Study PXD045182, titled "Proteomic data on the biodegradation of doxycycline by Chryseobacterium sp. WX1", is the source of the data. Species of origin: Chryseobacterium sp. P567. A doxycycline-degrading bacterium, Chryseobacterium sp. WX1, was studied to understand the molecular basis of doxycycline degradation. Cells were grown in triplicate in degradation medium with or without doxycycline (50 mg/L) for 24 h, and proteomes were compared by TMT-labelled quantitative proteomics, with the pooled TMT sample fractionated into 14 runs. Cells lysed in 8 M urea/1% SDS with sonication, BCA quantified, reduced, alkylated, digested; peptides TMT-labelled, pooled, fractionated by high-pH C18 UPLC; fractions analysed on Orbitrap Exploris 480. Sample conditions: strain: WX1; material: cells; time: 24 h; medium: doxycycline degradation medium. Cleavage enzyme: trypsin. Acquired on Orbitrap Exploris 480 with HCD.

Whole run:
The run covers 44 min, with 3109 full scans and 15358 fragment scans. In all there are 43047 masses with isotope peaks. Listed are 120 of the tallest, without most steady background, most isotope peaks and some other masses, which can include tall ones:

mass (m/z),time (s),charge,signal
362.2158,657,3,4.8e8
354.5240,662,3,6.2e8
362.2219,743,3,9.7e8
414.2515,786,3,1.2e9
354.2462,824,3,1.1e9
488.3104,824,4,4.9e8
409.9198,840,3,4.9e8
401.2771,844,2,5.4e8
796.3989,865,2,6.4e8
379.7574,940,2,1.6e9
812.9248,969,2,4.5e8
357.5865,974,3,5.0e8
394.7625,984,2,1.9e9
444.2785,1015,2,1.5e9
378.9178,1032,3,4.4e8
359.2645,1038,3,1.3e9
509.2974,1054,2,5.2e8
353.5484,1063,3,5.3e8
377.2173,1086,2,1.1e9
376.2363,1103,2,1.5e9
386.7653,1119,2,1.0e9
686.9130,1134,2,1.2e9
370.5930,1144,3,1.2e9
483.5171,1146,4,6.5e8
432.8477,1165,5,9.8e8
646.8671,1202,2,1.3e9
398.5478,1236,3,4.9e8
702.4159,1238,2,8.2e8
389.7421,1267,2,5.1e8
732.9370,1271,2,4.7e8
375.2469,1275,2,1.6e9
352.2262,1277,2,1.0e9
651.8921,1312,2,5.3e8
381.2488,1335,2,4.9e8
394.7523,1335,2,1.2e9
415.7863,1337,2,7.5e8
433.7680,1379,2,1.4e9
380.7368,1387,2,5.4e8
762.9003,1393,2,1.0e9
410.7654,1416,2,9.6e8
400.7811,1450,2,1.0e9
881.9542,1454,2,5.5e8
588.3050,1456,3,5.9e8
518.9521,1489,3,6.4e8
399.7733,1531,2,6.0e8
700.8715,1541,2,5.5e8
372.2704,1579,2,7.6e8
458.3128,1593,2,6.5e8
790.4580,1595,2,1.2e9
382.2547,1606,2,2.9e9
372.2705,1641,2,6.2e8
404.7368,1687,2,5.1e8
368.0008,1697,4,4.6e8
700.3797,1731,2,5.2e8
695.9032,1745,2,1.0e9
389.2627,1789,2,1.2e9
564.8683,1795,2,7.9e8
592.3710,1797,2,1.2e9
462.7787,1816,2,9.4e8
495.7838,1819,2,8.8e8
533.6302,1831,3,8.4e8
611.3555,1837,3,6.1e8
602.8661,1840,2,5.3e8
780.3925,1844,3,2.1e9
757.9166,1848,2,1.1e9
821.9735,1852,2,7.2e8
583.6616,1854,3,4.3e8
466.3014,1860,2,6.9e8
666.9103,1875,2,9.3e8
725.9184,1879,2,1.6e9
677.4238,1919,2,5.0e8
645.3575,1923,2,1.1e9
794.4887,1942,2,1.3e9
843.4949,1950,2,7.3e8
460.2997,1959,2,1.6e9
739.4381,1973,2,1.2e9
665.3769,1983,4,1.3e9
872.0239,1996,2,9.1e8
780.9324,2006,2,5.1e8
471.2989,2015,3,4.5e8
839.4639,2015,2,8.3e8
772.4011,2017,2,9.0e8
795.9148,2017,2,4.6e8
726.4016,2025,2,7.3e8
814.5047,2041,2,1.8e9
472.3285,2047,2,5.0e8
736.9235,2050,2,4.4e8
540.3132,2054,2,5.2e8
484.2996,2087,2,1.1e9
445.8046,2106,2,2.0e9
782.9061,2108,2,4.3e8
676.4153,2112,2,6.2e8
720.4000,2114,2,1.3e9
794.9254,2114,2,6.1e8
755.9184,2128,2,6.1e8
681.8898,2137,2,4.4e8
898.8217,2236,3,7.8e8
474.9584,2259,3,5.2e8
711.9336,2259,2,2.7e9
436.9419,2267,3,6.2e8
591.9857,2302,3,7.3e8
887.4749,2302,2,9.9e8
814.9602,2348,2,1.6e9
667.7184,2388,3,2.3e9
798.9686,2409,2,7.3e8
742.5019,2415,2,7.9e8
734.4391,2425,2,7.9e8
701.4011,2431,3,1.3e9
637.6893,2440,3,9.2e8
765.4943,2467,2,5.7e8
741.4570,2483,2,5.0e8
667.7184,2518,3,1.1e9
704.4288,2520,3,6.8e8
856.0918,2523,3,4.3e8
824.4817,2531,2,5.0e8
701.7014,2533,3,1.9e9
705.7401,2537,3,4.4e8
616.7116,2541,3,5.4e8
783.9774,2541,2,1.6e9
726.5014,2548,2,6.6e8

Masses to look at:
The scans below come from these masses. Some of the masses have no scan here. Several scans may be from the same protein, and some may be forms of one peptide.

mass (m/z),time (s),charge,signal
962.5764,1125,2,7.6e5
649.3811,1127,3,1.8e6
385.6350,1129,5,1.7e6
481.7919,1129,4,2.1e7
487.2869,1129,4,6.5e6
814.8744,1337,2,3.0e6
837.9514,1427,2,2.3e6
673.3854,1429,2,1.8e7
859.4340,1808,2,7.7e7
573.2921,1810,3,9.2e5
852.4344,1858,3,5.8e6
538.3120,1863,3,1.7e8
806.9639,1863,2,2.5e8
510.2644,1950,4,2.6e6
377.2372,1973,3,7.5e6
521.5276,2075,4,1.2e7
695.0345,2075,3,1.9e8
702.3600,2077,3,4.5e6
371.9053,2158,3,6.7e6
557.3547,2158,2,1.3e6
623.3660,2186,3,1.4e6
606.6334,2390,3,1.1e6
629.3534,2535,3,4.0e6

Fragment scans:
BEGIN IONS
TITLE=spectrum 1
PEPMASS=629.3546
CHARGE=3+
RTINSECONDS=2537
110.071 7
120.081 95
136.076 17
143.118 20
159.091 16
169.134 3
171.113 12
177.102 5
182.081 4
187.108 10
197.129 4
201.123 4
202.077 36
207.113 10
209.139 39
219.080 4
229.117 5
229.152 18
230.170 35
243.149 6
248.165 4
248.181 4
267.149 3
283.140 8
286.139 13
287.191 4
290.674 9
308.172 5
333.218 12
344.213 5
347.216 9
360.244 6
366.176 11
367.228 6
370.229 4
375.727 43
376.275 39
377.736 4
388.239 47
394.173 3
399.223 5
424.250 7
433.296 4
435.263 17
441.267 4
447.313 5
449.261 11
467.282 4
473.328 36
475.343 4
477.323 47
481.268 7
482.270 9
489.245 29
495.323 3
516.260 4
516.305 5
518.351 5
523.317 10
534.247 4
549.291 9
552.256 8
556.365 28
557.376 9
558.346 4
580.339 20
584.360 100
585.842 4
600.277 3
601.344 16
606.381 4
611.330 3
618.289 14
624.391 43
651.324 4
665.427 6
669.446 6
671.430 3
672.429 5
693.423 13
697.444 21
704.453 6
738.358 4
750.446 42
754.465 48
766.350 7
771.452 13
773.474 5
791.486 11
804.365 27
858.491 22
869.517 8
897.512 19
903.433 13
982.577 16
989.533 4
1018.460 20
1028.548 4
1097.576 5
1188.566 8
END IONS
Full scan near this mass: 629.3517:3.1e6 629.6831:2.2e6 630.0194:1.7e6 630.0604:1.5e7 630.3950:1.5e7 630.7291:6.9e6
Putative peptide: [TMT6plex]-HGVGLGFMSFFTK[TMT6plex]
Probability: 90%
Fragment matches: 110.071 -> immonium H | 120.081 -> immonium F | 230.170 -> whole tag | 290.674 -> b4^2 | 347.216 -> b5^2 | 367.228 -> b1 | 375.727 -> b6^2 | 376.275 -> y1 | 424.250 -> b2 | 449.261 -> b7^2 | 477.323 -> y2 | 495.323 -> a3 | 523.317 -> b3 | 549.291 -> b9-H2O^2 | 580.339 -> b4 | 606.381 -> y3-H2O | 624.391 -> y3 | 665.427 -> a5 | 693.423 -> b5 | 750.446 -> b6 | 771.452 -> y4 | 858.491 -> y5 | 869.517 -> a7 | 897.512 -> b7 | 989.533 -> y6 | 1028.548 -> b8 | 1097.576 -> b9-H2O

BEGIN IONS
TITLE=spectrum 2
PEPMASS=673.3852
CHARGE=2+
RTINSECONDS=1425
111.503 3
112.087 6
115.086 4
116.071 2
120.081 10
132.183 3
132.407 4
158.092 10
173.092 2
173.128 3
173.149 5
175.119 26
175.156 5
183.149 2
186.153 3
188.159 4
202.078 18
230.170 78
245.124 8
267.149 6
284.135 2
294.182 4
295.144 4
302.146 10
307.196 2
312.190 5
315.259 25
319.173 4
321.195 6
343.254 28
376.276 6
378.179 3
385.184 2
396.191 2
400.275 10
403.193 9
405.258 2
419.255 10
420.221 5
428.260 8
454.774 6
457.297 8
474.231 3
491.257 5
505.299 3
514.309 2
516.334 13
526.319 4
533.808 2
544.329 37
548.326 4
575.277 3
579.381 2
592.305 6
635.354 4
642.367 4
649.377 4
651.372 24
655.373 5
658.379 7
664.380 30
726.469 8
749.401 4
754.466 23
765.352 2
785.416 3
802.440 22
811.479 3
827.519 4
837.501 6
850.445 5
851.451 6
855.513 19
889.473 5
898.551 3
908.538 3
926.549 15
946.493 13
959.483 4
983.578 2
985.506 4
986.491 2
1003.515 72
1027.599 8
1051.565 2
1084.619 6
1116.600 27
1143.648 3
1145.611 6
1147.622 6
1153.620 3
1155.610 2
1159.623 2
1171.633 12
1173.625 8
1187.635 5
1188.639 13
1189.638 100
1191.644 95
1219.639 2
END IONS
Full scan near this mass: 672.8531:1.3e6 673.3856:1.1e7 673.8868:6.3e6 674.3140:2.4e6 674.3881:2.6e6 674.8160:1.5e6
Putative peptide: [TMT6plex]-LGGSPLTATGSR
Probability: 99%
Fragment matches: 112.087 -> immonium R-NH3 | 158.092 -> y1-NH3 | 173.092 -> internal TA | 175.119 -> y1 | 230.170 -> whole tag | 245.124 -> y2-NH3 | 294.182 -> internal PLT-H2O | 302.146 -> y3-NH3 | 312.190 -> internal PLT | 315.259 -> a1 | 319.173 -> y3 | 343.254 -> b1 | 400.275 -> b2 | 403.193 -> y4-NH3 | 420.221 -> y4 | 457.297 -> b3 | 474.231 -> y5-NH3 | 491.257 -> y5 | 516.334 -> a4 | 526.319 -> b4-H2O | 544.329 -> b4 | 575.277 -> y6-NH3 | 592.305 -> y6 | 664.380 -> prec-H2O^2 | 726.469 -> a6 | 754.466 -> b6 | 785.416 -> y8-NH3 | 802.440 -> y8 | 827.519 -> a7 | 837.501 -> b7-H2O | 855.513 -> b7 | 889.473 -> y9 | 898.551 -> a8 | 908.538 -> b8-H2O | 926.549 -> b8 | 946.493 -> y10 | 985.506 -> y11-H2O | 986.491 -> y11-NH3 | 1003.515 -> y11 | 1027.599 -> b9 | 1084.619 -> b10

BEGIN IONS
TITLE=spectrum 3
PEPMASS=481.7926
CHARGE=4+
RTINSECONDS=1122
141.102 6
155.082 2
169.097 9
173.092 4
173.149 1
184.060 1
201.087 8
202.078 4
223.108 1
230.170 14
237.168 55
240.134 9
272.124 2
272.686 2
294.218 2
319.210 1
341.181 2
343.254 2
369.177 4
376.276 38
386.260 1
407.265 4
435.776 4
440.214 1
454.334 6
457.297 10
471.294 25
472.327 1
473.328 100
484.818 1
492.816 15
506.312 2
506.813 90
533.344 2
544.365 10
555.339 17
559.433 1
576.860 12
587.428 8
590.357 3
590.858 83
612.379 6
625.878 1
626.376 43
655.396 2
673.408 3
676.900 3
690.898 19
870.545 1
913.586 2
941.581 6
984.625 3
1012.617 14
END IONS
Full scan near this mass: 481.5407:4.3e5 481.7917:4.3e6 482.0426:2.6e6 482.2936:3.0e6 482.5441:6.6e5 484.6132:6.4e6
Putative peptide: [TMT6plex]-K[TMT6plex]PEGAAPAAEAPK[TMT6plex]
Probability: 99%
Fragment matches: 141.102 -> internal AP-CO | 169.097 -> internal AP | 173.092 -> internal AE-CO | 201.087 -> internal AE | 230.170 -> whole tag | 237.168 -> y2^2 | 240.134 -> internal AAP | 272.124 -> internal AAE | 272.686 -> y3^2 | 294.218 -> b1^2 | 369.177 -> internal PAAE | 376.276 -> y1 | 407.265 -> b3^2 | 435.776 -> b4^2 | 440.214 -> internal PAAEA | 471.294 -> b5^2 | 473.328 -> y2 | 506.813 -> b6^2 | 544.365 -> y3 | 555.339 -> b7^2 | 559.433 -> a1 | 587.428 -> b1 | 590.858 -> b8^2 | 626.376 -> b9^2 | 655.396 -> y4-H2O | 673.408 -> y4 | 690.898 -> b10^2 | 870.545 -> b4 | 913.586 -> a5 | 941.581 -> b5 | 984.625 -> a6 | 1012.617 -> b6

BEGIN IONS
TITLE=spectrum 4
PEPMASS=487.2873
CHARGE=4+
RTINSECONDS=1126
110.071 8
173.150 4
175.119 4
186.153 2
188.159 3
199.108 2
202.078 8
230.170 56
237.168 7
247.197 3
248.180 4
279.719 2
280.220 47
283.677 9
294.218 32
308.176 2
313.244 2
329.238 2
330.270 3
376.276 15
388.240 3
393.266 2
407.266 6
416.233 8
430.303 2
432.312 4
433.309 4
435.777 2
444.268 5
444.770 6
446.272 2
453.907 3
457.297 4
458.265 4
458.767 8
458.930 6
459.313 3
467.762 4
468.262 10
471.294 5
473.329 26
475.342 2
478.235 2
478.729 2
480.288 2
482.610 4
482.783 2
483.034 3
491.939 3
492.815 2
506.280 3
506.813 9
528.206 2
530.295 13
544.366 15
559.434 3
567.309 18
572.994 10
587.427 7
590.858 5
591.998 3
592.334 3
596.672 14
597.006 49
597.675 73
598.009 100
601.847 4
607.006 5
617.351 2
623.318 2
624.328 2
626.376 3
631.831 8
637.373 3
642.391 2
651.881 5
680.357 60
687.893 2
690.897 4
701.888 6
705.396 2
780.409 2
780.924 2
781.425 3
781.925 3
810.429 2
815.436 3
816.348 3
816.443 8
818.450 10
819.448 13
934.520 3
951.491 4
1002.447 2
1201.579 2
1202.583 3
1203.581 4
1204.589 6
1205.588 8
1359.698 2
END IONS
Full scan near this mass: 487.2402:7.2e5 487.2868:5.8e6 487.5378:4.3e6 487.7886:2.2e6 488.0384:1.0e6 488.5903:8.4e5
Against scan 3, this peptide measures about 21.98 Da heavier. The peaks in common include scan 3's b5^2, b6^2, b8^2, b9^2, y1, y2, y2^2 and y3. Shifted by that mass, divided by the ion's charge: that scan's b10^2 to 701.888.
Putative peptide: [TMT6plex]-K[TMT6plex]PEGAAPAAEAPK[TMT6plex] + a sodium ion in place of a proton (+21.982 Da) (site open)
Probability: 90%
Fragment matches: 230.170 -> whole tag | 237.168 -> y2^2 | 294.218 -> b1^2 | 376.276 -> y1 | 407.266 -> b3^2 | 435.777 -> b4^2 | 467.762 -> y7^2 | 471.294 -> b5^2 | 473.329 -> y2 | 482.783 -> prec-H2O^4 | 483.034 -> prec-NH3^4 | 506.813 -> b6^2 | 544.366 -> y3 | 559.434 -> a1 | 567.309 -> y10^2 | 587.427 -> b1 | 590.858 -> b8^2 | 623.318 -> y11-NH3^2 | 626.376 -> b9^2 | 631.831 -> y11^2 | 680.357 -> y12^2 | 701.888 -> b10^2 | 819.448 -> y6-H2O | 934.520 -> y7 | 1359.698 -> y12

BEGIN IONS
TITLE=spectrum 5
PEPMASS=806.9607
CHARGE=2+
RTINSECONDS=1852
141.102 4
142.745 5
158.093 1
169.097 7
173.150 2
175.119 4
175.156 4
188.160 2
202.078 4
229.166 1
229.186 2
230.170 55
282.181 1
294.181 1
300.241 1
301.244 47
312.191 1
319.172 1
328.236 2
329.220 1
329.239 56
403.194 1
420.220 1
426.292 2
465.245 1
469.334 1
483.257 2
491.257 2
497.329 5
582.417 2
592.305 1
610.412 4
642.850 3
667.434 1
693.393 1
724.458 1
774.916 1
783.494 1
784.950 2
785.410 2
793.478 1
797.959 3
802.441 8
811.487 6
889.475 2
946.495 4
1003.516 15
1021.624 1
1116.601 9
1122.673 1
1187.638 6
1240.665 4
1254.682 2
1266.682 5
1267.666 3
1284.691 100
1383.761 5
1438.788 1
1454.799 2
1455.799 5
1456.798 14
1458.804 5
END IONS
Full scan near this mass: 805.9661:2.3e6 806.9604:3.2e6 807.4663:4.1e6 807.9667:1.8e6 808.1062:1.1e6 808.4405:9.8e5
Relative to scan 2, this peptide measures about 267.15 Da heavier. The peaks in common include that scan's y3, y4, y5, y6, y8, y9, y10 and y11. Shifted by that mass: scan 2's b1 to 610.412 (b4 here), b2 to 667.434 (b5 here), b3 to 724.458 (b6 here), b4 to 811.487 (b7 here), b6 to 1021.624 (b9 here).
Putative peptide: [TMT6plex]-VPALGGSPLTATGSR
Probability: 99%
Fragment matches: 141.102 -> internal PA-CO | 158.093 -> y1-NH3 | 169.097 -> internal PA | 175.119 -> y1 | 230.170 -> whole tag | 282.181 -> internal PAL | 294.181 -> internal PLT-H2O | 301.244 -> a1 | 312.191 -> internal PLT | 319.172 -> y3 | 329.239 -> b1 | 403.194 -> y4-NH3 | 420.220 -> y4 | 426.292 -> b2 | 469.334 -> a3 | 483.257 -> internal PALGGS | 491.257 -> y5 | 497.329 -> b3 | 582.417 -> a4 | 592.305 -> y6 | 610.412 -> b4 | 642.850 -> y14^2 | 667.434 -> b5 | 724.458 -> b6 | 783.494 -> a7 | 785.410 -> y8-NH3 | 793.478 -> b7-H2O | 797.959 -> prec-H2O^2 | 802.441 -> y8 | 811.487 -> b7 | 889.475 -> y9 | 946.495 -> y10 | 1003.516 -> y11 | 1021.624 -> b9 | 1116.601 -> y12 | 1122.673 -> b10 | 1187.638 -> y13 | 1266.682 -> y14-H2O | 1267.666 -> y14-NH3 | 1284.691 -> y14

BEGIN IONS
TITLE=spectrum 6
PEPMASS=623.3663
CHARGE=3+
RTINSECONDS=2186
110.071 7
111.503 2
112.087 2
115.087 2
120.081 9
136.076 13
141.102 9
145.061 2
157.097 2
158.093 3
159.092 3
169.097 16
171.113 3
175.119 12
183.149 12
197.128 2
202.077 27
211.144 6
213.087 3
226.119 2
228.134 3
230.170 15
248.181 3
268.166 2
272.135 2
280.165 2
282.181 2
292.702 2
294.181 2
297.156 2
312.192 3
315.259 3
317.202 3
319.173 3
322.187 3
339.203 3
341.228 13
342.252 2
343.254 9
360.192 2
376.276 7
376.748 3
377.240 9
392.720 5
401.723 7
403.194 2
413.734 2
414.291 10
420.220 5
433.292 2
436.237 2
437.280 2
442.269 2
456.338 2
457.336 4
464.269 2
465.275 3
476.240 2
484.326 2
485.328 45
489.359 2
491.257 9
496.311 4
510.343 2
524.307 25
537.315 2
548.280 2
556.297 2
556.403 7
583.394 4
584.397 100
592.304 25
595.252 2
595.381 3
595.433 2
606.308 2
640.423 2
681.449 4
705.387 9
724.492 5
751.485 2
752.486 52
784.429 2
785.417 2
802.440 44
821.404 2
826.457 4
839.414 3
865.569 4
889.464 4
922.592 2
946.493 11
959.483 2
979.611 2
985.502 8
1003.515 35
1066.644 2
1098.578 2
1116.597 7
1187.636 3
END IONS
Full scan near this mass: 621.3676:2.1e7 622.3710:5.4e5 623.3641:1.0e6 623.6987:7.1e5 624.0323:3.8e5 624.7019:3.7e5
Compared with scan 5, the neutral mass is about 255.17 Da heavier. Shared peaks include scan 5's y5, y6, y8, y9, y10, y11, y12 and y13. Moved by the same mass: that scan's b1 to 584.397 (b4 here), b2 to 681.449 (b5 here), b3 to 752.486 (b6 here), b4 to 865.569 (b7 here), b5 to 922.592 (b8 here).
Putative peptide: [TMT6plex]-LAAVPALGGSPLTATGSR
Probability: 99%
Fragment matches: 112.087 -> immonium R-NH3 | 141.102 -> internal PA-CO | 145.061 -> internal GS | 158.093 -> y1-NH3 | 169.097 -> internal PA | 171.113 -> internal AV | 175.119 -> y1 | 183.149 -> internal PL-CO | 197.128 -> internal VP | 211.144 -> internal PL | 228.134 -> internal LGG | 230.170 -> whole tag | 268.166 -> internal AVP | 282.181 -> internal PAL | 294.181 -> internal PLT-H2O | 312.192 -> internal PLT | 315.259 -> a1 | 319.173 -> y3 | 339.203 -> internal AAVP | 343.254 -> b1 | 392.720 -> y8-H2O^2 | 401.723 -> y8^2 | 403.194 -> y4-NH3 | 414.291 -> b2 | 420.220 -> y4 | 436.237 -> y9-H2O^2 | 457.336 -> a3 | 485.328 -> b3 | 491.257 -> y5 | 556.403 -> a4 | 584.397 -> b4 | 592.304 -> y6 | 681.449 -> b5 | 705.387 -> y7 | 724.492 -> a6 | 752.486 -> b6 | 784.429 -> y8-H2O | 785.417 -> y8-NH3 | 802.440 -> y8 | 865.569 -> b7 | 889.464 -> y9 | 922.592 -> b8 | 946.493 -> y10 | 979.611 -> b9 | 985.502 -> y11-H2O | 1003.515 -> y11 | 1066.644 -> b10 | 1116.597 -> y12 | 1187.636 -> y13

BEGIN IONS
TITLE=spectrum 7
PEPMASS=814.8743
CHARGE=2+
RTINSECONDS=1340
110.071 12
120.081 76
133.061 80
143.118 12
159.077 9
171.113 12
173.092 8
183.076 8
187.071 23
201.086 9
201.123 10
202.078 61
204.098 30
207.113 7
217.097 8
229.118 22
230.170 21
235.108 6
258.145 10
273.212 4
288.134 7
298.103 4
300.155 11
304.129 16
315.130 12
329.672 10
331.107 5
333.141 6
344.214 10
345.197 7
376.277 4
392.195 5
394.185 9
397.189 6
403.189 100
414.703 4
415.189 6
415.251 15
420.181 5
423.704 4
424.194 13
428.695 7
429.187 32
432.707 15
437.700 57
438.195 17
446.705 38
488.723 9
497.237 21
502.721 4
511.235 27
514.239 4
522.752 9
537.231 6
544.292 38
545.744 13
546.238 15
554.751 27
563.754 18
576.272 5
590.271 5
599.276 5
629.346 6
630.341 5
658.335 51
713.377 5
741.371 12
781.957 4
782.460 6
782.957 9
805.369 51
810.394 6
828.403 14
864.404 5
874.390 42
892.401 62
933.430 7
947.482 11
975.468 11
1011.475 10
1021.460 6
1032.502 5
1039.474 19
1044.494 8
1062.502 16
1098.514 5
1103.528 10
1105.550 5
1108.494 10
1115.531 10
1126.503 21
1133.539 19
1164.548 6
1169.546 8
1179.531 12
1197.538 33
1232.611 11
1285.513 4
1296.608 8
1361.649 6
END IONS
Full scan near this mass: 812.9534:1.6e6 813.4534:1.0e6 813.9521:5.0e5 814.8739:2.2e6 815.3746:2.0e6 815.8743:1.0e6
Putative peptide: [TMT6plex]-NAENM[Oxidation]SFSAVEAN
Probability: 99%
Fragment matches: 120.081 -> immonium F | 133.061 -> y1 | 187.071 -> y2-NH3 | 204.098 -> y2 | 230.170 -> whole tag | 258.145 -> internal SAV | 300.155 -> internal AVE | 315.130 -> y3-H2O | 333.141 -> y3 | 344.214 -> b1 | 415.251 -> b2 | 544.292 -> b3 | 630.341 -> a4 | 658.335 -> b4 | 741.371 -> b5-CH4SO | 805.369 -> b5 | 828.403 -> b6-CH4SO | 864.404 -> a6 | 874.390 -> b6-H2O | 892.401 -> b6 | 975.468 -> b7-CH4SO | 1011.475 -> a7 | 1021.460 -> b7-H2O | 1039.474 -> b7 | 1062.502 -> b8-CH4SO | 1098.514 -> a8 | 1108.494 -> b8-H2O | 1126.503 -> b8 | 1133.539 -> b9-CH4SO | 1169.546 -> a9 | 1179.531 -> b9-H2O | 1197.538 -> b9 | 1232.611 -> b10-CH4SO | 1296.608 -> b10 | 1361.649 -> b11-CH4SO

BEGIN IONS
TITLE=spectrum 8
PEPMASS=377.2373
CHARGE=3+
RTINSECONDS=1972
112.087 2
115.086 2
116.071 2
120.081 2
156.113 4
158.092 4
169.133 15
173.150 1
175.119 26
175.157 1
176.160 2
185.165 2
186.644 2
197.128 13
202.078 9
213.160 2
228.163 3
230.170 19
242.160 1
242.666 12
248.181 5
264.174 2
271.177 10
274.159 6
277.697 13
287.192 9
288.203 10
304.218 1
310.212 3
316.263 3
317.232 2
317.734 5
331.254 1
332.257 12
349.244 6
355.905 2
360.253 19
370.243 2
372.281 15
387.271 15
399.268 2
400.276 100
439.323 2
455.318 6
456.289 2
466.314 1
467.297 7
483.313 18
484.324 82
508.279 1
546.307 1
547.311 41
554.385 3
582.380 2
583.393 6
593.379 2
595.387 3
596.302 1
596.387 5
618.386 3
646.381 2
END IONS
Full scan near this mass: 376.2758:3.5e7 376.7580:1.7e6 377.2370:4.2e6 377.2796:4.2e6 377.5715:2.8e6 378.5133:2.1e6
Putative peptide: [TMT6plex]-GLM[Oxidation]VPVLR
Probability: 99%
Fragment matches: 112.087 -> immonium R-NH3 | 158.092 -> y1-NH3 | 169.133 -> internal VP-CO | 175.119 -> y1 | 185.165 -> internal VL-CO | 197.128 -> internal VP | 213.160 -> internal VL | 230.170 -> whole tag | 242.666 -> y4^2 | 271.177 -> y2-NH3 | 287.192 -> b1 | 288.203 -> y2 | 310.212 -> internal PVL | 355.905 -> prec-CH4SO^3 | 370.243 -> y3-NH3 | 372.281 -> a2 | 387.271 -> y3 | 400.276 -> b2 | 466.314 -> y4-H2O | 467.297 -> y4-NH3 | 483.313 -> b3-CH4SO | 484.324 -> y4 | 547.311 -> b3 | 582.380 -> b4-CH4SO | 583.393 -> y5 | 618.386 -> a4 | 646.381 -> b4

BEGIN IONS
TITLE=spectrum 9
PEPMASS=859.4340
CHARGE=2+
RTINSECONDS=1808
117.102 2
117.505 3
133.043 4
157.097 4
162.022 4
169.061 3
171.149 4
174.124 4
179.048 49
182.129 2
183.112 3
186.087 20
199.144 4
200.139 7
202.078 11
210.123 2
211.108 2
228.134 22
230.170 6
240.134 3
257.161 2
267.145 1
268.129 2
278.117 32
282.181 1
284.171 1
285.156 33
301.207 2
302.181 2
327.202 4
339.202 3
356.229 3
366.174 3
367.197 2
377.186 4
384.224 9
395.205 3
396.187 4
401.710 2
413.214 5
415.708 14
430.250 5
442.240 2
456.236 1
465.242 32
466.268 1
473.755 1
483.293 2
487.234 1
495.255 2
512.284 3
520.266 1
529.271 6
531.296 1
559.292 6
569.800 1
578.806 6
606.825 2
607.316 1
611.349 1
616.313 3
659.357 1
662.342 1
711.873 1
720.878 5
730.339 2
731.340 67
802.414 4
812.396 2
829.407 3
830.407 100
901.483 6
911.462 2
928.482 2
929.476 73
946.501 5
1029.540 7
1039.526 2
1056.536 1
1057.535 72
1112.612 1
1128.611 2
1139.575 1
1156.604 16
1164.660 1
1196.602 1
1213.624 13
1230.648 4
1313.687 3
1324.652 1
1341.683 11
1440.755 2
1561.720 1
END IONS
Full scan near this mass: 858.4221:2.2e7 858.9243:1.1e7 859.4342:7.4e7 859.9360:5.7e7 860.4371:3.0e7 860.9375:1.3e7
Putative peptide: [TMT6plex]-AEEGDVVQVGQVVC[Carbamidomethyl]
Probability: 99%
Fragment matches: 133.043 -> immonium C(cam) | 157.097 -> internal VG | 171.149 -> internal VV-CO | 179.048 -> y1 | 186.087 -> internal GQ | 199.144 -> internal VV | 200.139 -> internal VQ-CO | 228.134 -> internal VQ | 230.170 -> whole tag | 278.117 -> y2 | 285.156 -> internal QVG | 301.207 -> b1 | 327.202 -> internal VVQ | 377.186 -> y3 | 384.224 -> internal VQVG | 413.214 -> internal QVGQ | 430.250 -> b2 | 487.234 -> y4-H2O | 531.296 -> a3 | 559.292 -> b3 | 616.313 -> b4 | 731.340 -> b5 | 802.414 -> a6 | 812.396 -> b6-H2O | 830.407 -> b6 | 901.483 -> a7 | 911.462 -> b7-H2O | 929.476 -> b7 | 1029.540 -> a8 | 1039.526 -> b8-H2O | 1057.535 -> b8 | 1128.611 -> a9 | 1139.575 -> b9-NH3 | 1156.604 -> b9 | 1196.602 -> b10-NH3 | 1213.624 -> b10 | 1313.687 -> a11 | 1324.652 -> b11-NH3 | 1341.683 -> b11 | 1440.755 -> b12

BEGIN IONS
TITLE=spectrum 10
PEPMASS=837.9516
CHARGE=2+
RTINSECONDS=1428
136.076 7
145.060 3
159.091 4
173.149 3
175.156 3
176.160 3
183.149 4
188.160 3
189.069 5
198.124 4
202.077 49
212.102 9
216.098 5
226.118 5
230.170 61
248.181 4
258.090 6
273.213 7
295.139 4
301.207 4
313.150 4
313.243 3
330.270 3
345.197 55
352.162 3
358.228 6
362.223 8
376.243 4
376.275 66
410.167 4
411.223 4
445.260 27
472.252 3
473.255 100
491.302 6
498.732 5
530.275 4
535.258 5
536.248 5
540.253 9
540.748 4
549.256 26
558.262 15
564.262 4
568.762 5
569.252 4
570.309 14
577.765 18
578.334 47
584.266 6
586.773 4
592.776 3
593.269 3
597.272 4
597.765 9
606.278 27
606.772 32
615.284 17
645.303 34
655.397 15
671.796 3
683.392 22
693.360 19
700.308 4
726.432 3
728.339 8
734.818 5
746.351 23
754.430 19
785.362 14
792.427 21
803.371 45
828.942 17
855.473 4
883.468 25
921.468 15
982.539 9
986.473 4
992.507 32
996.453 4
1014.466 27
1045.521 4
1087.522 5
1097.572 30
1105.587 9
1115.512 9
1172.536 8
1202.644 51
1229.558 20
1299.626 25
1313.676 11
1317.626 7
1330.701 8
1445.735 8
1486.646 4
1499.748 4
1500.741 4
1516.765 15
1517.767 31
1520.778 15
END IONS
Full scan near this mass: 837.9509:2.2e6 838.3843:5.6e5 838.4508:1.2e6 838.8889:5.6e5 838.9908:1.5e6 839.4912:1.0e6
Putative peptide: [TMT6plex]-DQPIAEVDSDK[TMT6plex]
Probability: 99%
Fragment matches: 198.124 -> internal QP-CO | 226.118 -> internal QP | 230.170 -> whole tag | 345.197 -> b1 | 376.275 -> y1 | 411.223 -> internal PIAE | 445.260 -> a2 | 473.255 -> b2 | 491.302 -> y2 | 570.309 -> b3 | 578.334 -> y3 | 655.397 -> a4 | 683.392 -> b4 | 693.360 -> y4 | 726.432 -> a5 | 754.430 -> b5 | 792.427 -> y5 | 828.942 -> prec-H2O^2 | 855.473 -> a6 | 883.468 -> b6 | 921.468 -> y6 | 982.539 -> b7 | 992.507 -> y7 | 1097.572 -> b8 | 1105.587 -> y8 | 1202.644 -> y9 | 1299.626 -> b10 | 1313.676 -> y10-NH3 | 1330.701 -> y10

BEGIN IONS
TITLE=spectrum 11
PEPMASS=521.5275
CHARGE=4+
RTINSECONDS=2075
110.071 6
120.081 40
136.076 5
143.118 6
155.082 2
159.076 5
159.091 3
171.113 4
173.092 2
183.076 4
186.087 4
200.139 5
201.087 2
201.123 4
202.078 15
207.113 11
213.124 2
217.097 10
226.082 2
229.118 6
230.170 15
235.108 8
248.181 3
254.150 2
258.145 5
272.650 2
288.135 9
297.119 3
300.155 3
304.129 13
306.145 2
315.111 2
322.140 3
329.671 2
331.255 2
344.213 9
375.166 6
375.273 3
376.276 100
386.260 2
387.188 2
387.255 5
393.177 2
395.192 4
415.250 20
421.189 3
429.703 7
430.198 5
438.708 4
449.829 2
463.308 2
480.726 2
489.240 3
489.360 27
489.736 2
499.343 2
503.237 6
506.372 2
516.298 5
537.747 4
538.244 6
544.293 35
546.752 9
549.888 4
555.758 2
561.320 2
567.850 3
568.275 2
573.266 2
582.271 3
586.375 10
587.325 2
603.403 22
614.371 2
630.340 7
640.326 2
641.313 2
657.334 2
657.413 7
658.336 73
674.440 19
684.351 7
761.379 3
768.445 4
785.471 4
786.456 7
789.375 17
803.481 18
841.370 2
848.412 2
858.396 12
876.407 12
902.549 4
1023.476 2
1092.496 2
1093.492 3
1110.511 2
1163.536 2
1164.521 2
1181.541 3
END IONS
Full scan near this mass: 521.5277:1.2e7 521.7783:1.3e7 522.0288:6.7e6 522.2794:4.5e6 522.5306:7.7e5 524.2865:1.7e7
Relative to scan 7, the neutral mass is about 454.35 Da heavier. The peaks in common include that scan's b1, b2, b3 and b4.
Putative peptide: [TMT6plex]-NAENMSFSAVEANIK[TMT6plex]
Probability: 99%
Fragment matches: 120.081 -> immonium F | 143.118 -> internal AV-CO | 159.076 -> internal SA | 171.113 -> internal AV | 173.092 -> internal AE-CO | 183.076 -> internal AE-H2O | 186.087 -> internal AN | 201.087 -> internal AE | 201.123 -> internal VE-CO | 207.113 -> internal SF-CO | 217.097 -> internal SF-H2O | 229.118 -> internal VE | 230.170 -> whole tag | 235.108 -> internal SF | 258.145 -> internal SAV | 288.135 -> internal FSA-H2O | 300.155 -> internal AVE | 304.129 -> internal SFS-H2O | 306.145 -> internal FSA | 322.140 -> internal SFS | 344.213 -> b1 | 376.276 -> y1 | 387.188 -> internal SAVE | 387.255 -> a2 | 393.177 -> internal SFSA | 415.250 -> b2 | 489.360 -> y2 | 516.298 -> a3 | 544.293 -> b3 | 586.375 -> y3-NH3 | 603.403 -> y3 | 630.340 -> a4 | 640.326 -> b4-H2O | 641.313 -> b4-NH3 | 657.413 -> y4-NH3 | 658.336 -> b4 | 674.440 -> y4 | 761.379 -> a5 | 785.471 -> y5-H2O | 786.456 -> y5-NH3 | 789.375 -> b5 | 803.481 -> y5 | 848.412 -> a6 | 858.396 -> b6-H2O | 876.407 -> b6 | 902.549 -> y6 | 1023.476 -> b7 | 1092.496 -> b8-H2O | 1093.492 -> b8-NH3 | 1110.511 -> b8 | 1163.536 -> b9-H2O | 1164.521 -> b9-NH3 | 1181.541 -> b9

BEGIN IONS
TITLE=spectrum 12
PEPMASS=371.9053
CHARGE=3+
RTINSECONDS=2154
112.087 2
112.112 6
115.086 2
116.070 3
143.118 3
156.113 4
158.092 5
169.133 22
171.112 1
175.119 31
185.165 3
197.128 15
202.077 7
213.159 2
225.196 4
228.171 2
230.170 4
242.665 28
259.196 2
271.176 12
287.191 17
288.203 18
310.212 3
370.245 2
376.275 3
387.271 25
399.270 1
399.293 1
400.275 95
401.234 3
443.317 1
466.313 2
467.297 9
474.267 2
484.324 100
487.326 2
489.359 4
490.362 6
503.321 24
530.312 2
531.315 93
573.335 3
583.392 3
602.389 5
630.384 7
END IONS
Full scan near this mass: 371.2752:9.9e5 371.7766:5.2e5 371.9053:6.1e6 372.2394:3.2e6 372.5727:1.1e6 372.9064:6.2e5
Compared with scan 8, the neutral mass is about 16.00 Da lighter. Recurring here: scan 8's b1, b2, y1, y2, y3, y4, y4^2 and y5. Moved by the same mass: that scan's b3 to 531.315, b4 to 630.384.
Putative peptide: [TMT6plex]-GLMVPVLR
Probability: 99%
Fragment matches: 112.087 -> immonium R-NH3 | 158.092 -> y1-NH3 | 169.133 -> internal VP-CO | 175.119 -> y1 | 185.165 -> internal VL-CO | 197.128 -> internal VP | 213.159 -> internal VL | 230.170 -> whole tag | 242.665 -> y4^2 | 259.196 -> a1 | 271.176 -> y2-NH3 | 287.191 -> b1 | 288.203 -> y2 | 310.212 -> internal PVL | 370.245 -> y3-NH3 | 387.271 -> y3 | 400.275 -> b2 | 466.313 -> y4-H2O | 467.297 -> y4-NH3 | 484.324 -> y4 | 503.321 -> a3 | 531.315 -> b3 | 583.392 -> y5 | 602.389 -> a4 | 630.384 -> b4

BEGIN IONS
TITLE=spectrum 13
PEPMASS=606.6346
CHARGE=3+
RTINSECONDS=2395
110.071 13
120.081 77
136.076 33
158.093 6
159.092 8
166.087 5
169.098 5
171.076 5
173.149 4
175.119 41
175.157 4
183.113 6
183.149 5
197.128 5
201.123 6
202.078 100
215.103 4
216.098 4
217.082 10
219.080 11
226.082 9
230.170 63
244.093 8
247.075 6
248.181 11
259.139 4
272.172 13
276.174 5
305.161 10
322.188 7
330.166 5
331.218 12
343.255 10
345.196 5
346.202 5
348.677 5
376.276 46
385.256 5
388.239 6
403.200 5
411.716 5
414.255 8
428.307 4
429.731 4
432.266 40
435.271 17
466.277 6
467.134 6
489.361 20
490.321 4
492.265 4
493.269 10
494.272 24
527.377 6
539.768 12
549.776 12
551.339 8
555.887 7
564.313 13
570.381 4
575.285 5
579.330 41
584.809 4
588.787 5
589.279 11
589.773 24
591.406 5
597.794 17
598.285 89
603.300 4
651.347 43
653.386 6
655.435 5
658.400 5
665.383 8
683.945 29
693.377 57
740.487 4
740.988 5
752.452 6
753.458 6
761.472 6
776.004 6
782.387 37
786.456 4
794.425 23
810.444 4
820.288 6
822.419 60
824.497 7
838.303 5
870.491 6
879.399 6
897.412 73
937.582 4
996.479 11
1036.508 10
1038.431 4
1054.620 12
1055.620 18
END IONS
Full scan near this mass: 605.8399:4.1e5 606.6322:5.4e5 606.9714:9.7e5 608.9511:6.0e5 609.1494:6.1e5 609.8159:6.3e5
Putative peptide: [TMT6plex]-TTFNEVDMSEIFR
Probability: 99%
Fragment matches: 120.081 -> immonium F | 158.093 -> y1-NH3 | 175.119 -> y1 | 230.170 -> whole tag | 305.161 -> y2-NH3 | 322.188 -> y2 | 330.166 -> internal SEI | 331.218 -> b1 | 414.255 -> b2-H2O | 432.266 -> b2 | 435.271 -> y3 | 551.339 -> a3 | 564.313 -> y4 | 579.330 -> b3 | 651.347 -> y5 | 665.383 -> a4 | 693.377 -> b4 | 782.387 -> y6 | 794.425 -> a5 | 822.419 -> b5 | 879.399 -> y7-H2O | 897.412 -> y7 | 996.479 -> y8 | 1036.508 -> b7

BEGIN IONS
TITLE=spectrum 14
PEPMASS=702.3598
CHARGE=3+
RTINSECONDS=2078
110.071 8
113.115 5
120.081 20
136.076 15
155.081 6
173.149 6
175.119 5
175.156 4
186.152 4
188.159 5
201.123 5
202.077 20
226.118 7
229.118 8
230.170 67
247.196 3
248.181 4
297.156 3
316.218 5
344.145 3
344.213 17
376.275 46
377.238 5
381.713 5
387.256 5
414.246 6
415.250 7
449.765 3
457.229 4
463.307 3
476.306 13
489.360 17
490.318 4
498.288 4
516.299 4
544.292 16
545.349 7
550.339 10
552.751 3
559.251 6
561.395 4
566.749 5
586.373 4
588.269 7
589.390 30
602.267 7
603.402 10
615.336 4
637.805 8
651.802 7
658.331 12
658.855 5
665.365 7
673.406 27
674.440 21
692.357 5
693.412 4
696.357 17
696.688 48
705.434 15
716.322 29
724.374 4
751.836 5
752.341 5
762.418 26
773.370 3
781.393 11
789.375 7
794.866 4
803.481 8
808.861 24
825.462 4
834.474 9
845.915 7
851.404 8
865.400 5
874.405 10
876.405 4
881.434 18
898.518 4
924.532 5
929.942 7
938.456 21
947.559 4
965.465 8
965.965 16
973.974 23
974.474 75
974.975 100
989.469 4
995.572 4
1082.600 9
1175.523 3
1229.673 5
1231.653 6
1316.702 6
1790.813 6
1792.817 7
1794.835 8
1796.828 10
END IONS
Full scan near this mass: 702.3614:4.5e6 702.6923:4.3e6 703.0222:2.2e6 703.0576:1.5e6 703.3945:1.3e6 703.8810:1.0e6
Relative to scan 11, the neutral mass is about 21.98 Da heavier. Recurring here: that scan's b3, b4, b5, b6, y1, y2, y3 and y4. Shifted by that mass: that scan's y5 to 825.462, y6 to 924.532.
Putative peptide: [TMT6plex]-NAENMSFSAVEANIK[TMT6plex] + a sodium ion in place of a proton (+21.982 Da) (site open)
Probability: 90%
Fragment matches: 120.081 -> immonium F | 230.170 -> whole tag | 316.218 -> a1 | 344.213 -> b1 | 376.275 -> y1 | 387.256 -> a2 | 415.250 -> b2 | 489.360 -> y2 | 498.288 -> y7^2 | 516.299 -> a3 | 544.292 -> b3 | 586.373 -> y3-NH3 | 603.402 -> y3 | 615.336 -> y9^2 | 658.331 -> b4 | 658.855 -> y10^2 | 674.440 -> y4 | 696.357 -> prec-H2O^3 | 696.688 -> prec-NH3^3 | 724.374 -> y11^2 | 781.393 -> y12^2 | 789.375 -> b5 | 825.462 -> y5 | 845.915 -> y13^2 | 876.405 -> b6 | 881.434 -> y14^2 | 924.532 -> y6 | 995.572 -> y7 | 1082.600 -> y8 | 1229.673 -> y9 | 1316.702 -> y10

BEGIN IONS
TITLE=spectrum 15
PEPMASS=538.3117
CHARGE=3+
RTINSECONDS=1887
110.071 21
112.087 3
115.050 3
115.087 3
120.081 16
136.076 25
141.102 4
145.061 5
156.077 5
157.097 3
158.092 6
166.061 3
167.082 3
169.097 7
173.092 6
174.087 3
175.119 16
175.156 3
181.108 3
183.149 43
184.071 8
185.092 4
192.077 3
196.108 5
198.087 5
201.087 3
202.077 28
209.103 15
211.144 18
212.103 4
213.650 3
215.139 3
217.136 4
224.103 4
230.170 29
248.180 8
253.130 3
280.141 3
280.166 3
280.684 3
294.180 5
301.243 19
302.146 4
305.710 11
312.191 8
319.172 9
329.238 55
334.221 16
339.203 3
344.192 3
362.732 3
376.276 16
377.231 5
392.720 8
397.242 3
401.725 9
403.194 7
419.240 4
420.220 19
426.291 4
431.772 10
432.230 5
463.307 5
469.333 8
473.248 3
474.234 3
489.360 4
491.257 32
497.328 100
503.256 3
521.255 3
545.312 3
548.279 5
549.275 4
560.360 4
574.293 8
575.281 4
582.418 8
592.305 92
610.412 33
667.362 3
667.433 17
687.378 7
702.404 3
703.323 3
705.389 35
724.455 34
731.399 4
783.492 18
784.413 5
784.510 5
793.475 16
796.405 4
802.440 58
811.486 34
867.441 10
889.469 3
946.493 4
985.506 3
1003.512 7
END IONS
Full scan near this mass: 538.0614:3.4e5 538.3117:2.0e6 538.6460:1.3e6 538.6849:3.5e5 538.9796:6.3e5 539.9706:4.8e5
The same neutral mass as scan 5, in a different charge state. The peaks in common include scan 5's y3, y4, y5, y6, y8, y9, y10 and y11.
Putative peptide: [TMT6plex]-VPALGGSPLTATGSR
Probability: 99%
Fragment matches: 112.087 -> immonium R-NH3 | 115.050 -> internal GG | 141.102 -> internal PA-CO | 145.061 -> internal GS | 157.097 -> internal SP-CO | 158.092 -> y1-NH3 | 167.082 -> internal SP-H2O | 169.097 -> internal PA | 173.092 -> internal TA | 175.119 -> y1 | 183.149 -> internal PL-CO | 185.092 -> internal SP | 211.144 -> internal PL | 215.139 -> internal LT | 230.170 -> whole tag | 294.180 -> internal PLT-H2O | 301.243 -> a1 | 302.146 -> y3-NH3 | 312.191 -> internal PLT | 319.172 -> y3 | 329.238 -> b1 | 339.203 -> internal PALG | 344.192 -> y7-H2O^2 | 392.720 -> y8-H2O^2 | 401.725 -> y8^2 | 403.194 -> y4-NH3 | 420.220 -> y4 | 426.291 -> b2 | 469.333 -> a3 | 473.248 -> y5-H2O | 474.234 -> y5-NH3 | 491.257 -> y5 | 497.328 -> b3 | 574.293 -> y6-H2O | 575.281 -> y6-NH3 | 582.418 -> a4 | 592.305 -> y6 | 610.412 -> b4 | 667.433 -> b5 | 687.378 -> y7-H2O | 705.389 -> y7 | 724.455 -> b6 | 783.492 -> a7 | 793.475 -> b7-H2O | 802.440 -> y8 | 811.486 -> b7 | 889.469 -> y9 | 946.493 -> y10 | 985.506 -> y11-H2O | 1003.512 -> y11

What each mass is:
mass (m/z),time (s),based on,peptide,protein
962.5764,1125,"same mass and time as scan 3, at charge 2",[TMT6plex]-K[TMT6plex]PEGAAPAAEAPK[TMT6plex],odhB
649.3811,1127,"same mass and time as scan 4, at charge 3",[TMT6plex]-K[TMT6plex]PEGAAPAAEAPK[TMT6plex] with a sodium ion in place of a proton (+21.982 Da); the site is not settled,odhB
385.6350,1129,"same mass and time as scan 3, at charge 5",[TMT6plex]-K[TMT6plex]PEGAAPAAEAPK[TMT6plex],odhB
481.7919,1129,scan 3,[TMT6plex]-K[TMT6plex]PEGAAPAAEAPK[TMT6plex],odhB
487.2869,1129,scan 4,[TMT6plex]-K[TMT6plex]PEGAAPAAEAPK[TMT6plex] + a sodium ion in place of a proton (+21.982 Da) (site open),odhB
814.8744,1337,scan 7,[TMT6plex]-NAENM[Oxidation]SFSAVEAN,odhB
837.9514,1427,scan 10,[TMT6plex]-DQPIAEVDSDK[TMT6plex],odhB
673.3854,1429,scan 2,[TMT6plex]-LGGSPLTATGSR,odhB
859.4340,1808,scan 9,[TMT6plex]-AEEGDVVQVGQVVC[Carbamidomethyl],odhB
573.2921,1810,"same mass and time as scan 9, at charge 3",[TMT6plex]-AEEGDVVQVGQVVC[Carbamidomethyl],odhB
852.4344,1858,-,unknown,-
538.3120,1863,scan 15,[TMT6plex]-VPALGGSPLTATGSR,odhB
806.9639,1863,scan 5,[TMT6plex]-VPALGGSPLTATGSR,odhB
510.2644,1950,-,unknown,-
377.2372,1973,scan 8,[TMT6plex]-GLM[Oxidation]VPVLR,odhB
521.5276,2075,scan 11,[TMT6plex]-NAENMSFSAVEANIK[TMT6plex],odhB
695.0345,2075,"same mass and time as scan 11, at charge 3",[TMT6plex]-NAENMSFSAVEANIK[TMT6plex],odhB
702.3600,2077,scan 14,"[TMT6plex]-NAENMSFSAVEANIK[TMT6plex], carrying a sodium ion in place of a proton (+21.982 Da) at an undetermined site",odhB
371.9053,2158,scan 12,[TMT6plex]-GLMVPVLR,odhB
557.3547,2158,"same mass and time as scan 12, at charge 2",[TMT6plex]-GLMVPVLR,odhB
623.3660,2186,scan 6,[TMT6plex]-LAAVPALGGSPLTATGSR,odhB
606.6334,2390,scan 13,[TMT6plex]-TTFNEVDMSEIFR,odhB
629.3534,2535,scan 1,[TMT6plex]-HGVGLGFMSFFTK[TMT6plex],odhB

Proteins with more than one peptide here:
- Scans 1, 2, 3, 4, 5, 6, 7, 8, 9, 10, 11, 12, 13, 14 and 15: 11 peptides of Dihydrolipoyllysine-residue succinyltransferase component of 2-oxoglutarate dehydrogenase complex (odhB, A0A411DL09, Chryseobacterium indologenes). These scans cover residues 34-44, 61-74, 82-94, 161-178, 207-219, 232-244 and 282-304 of its 417 residues.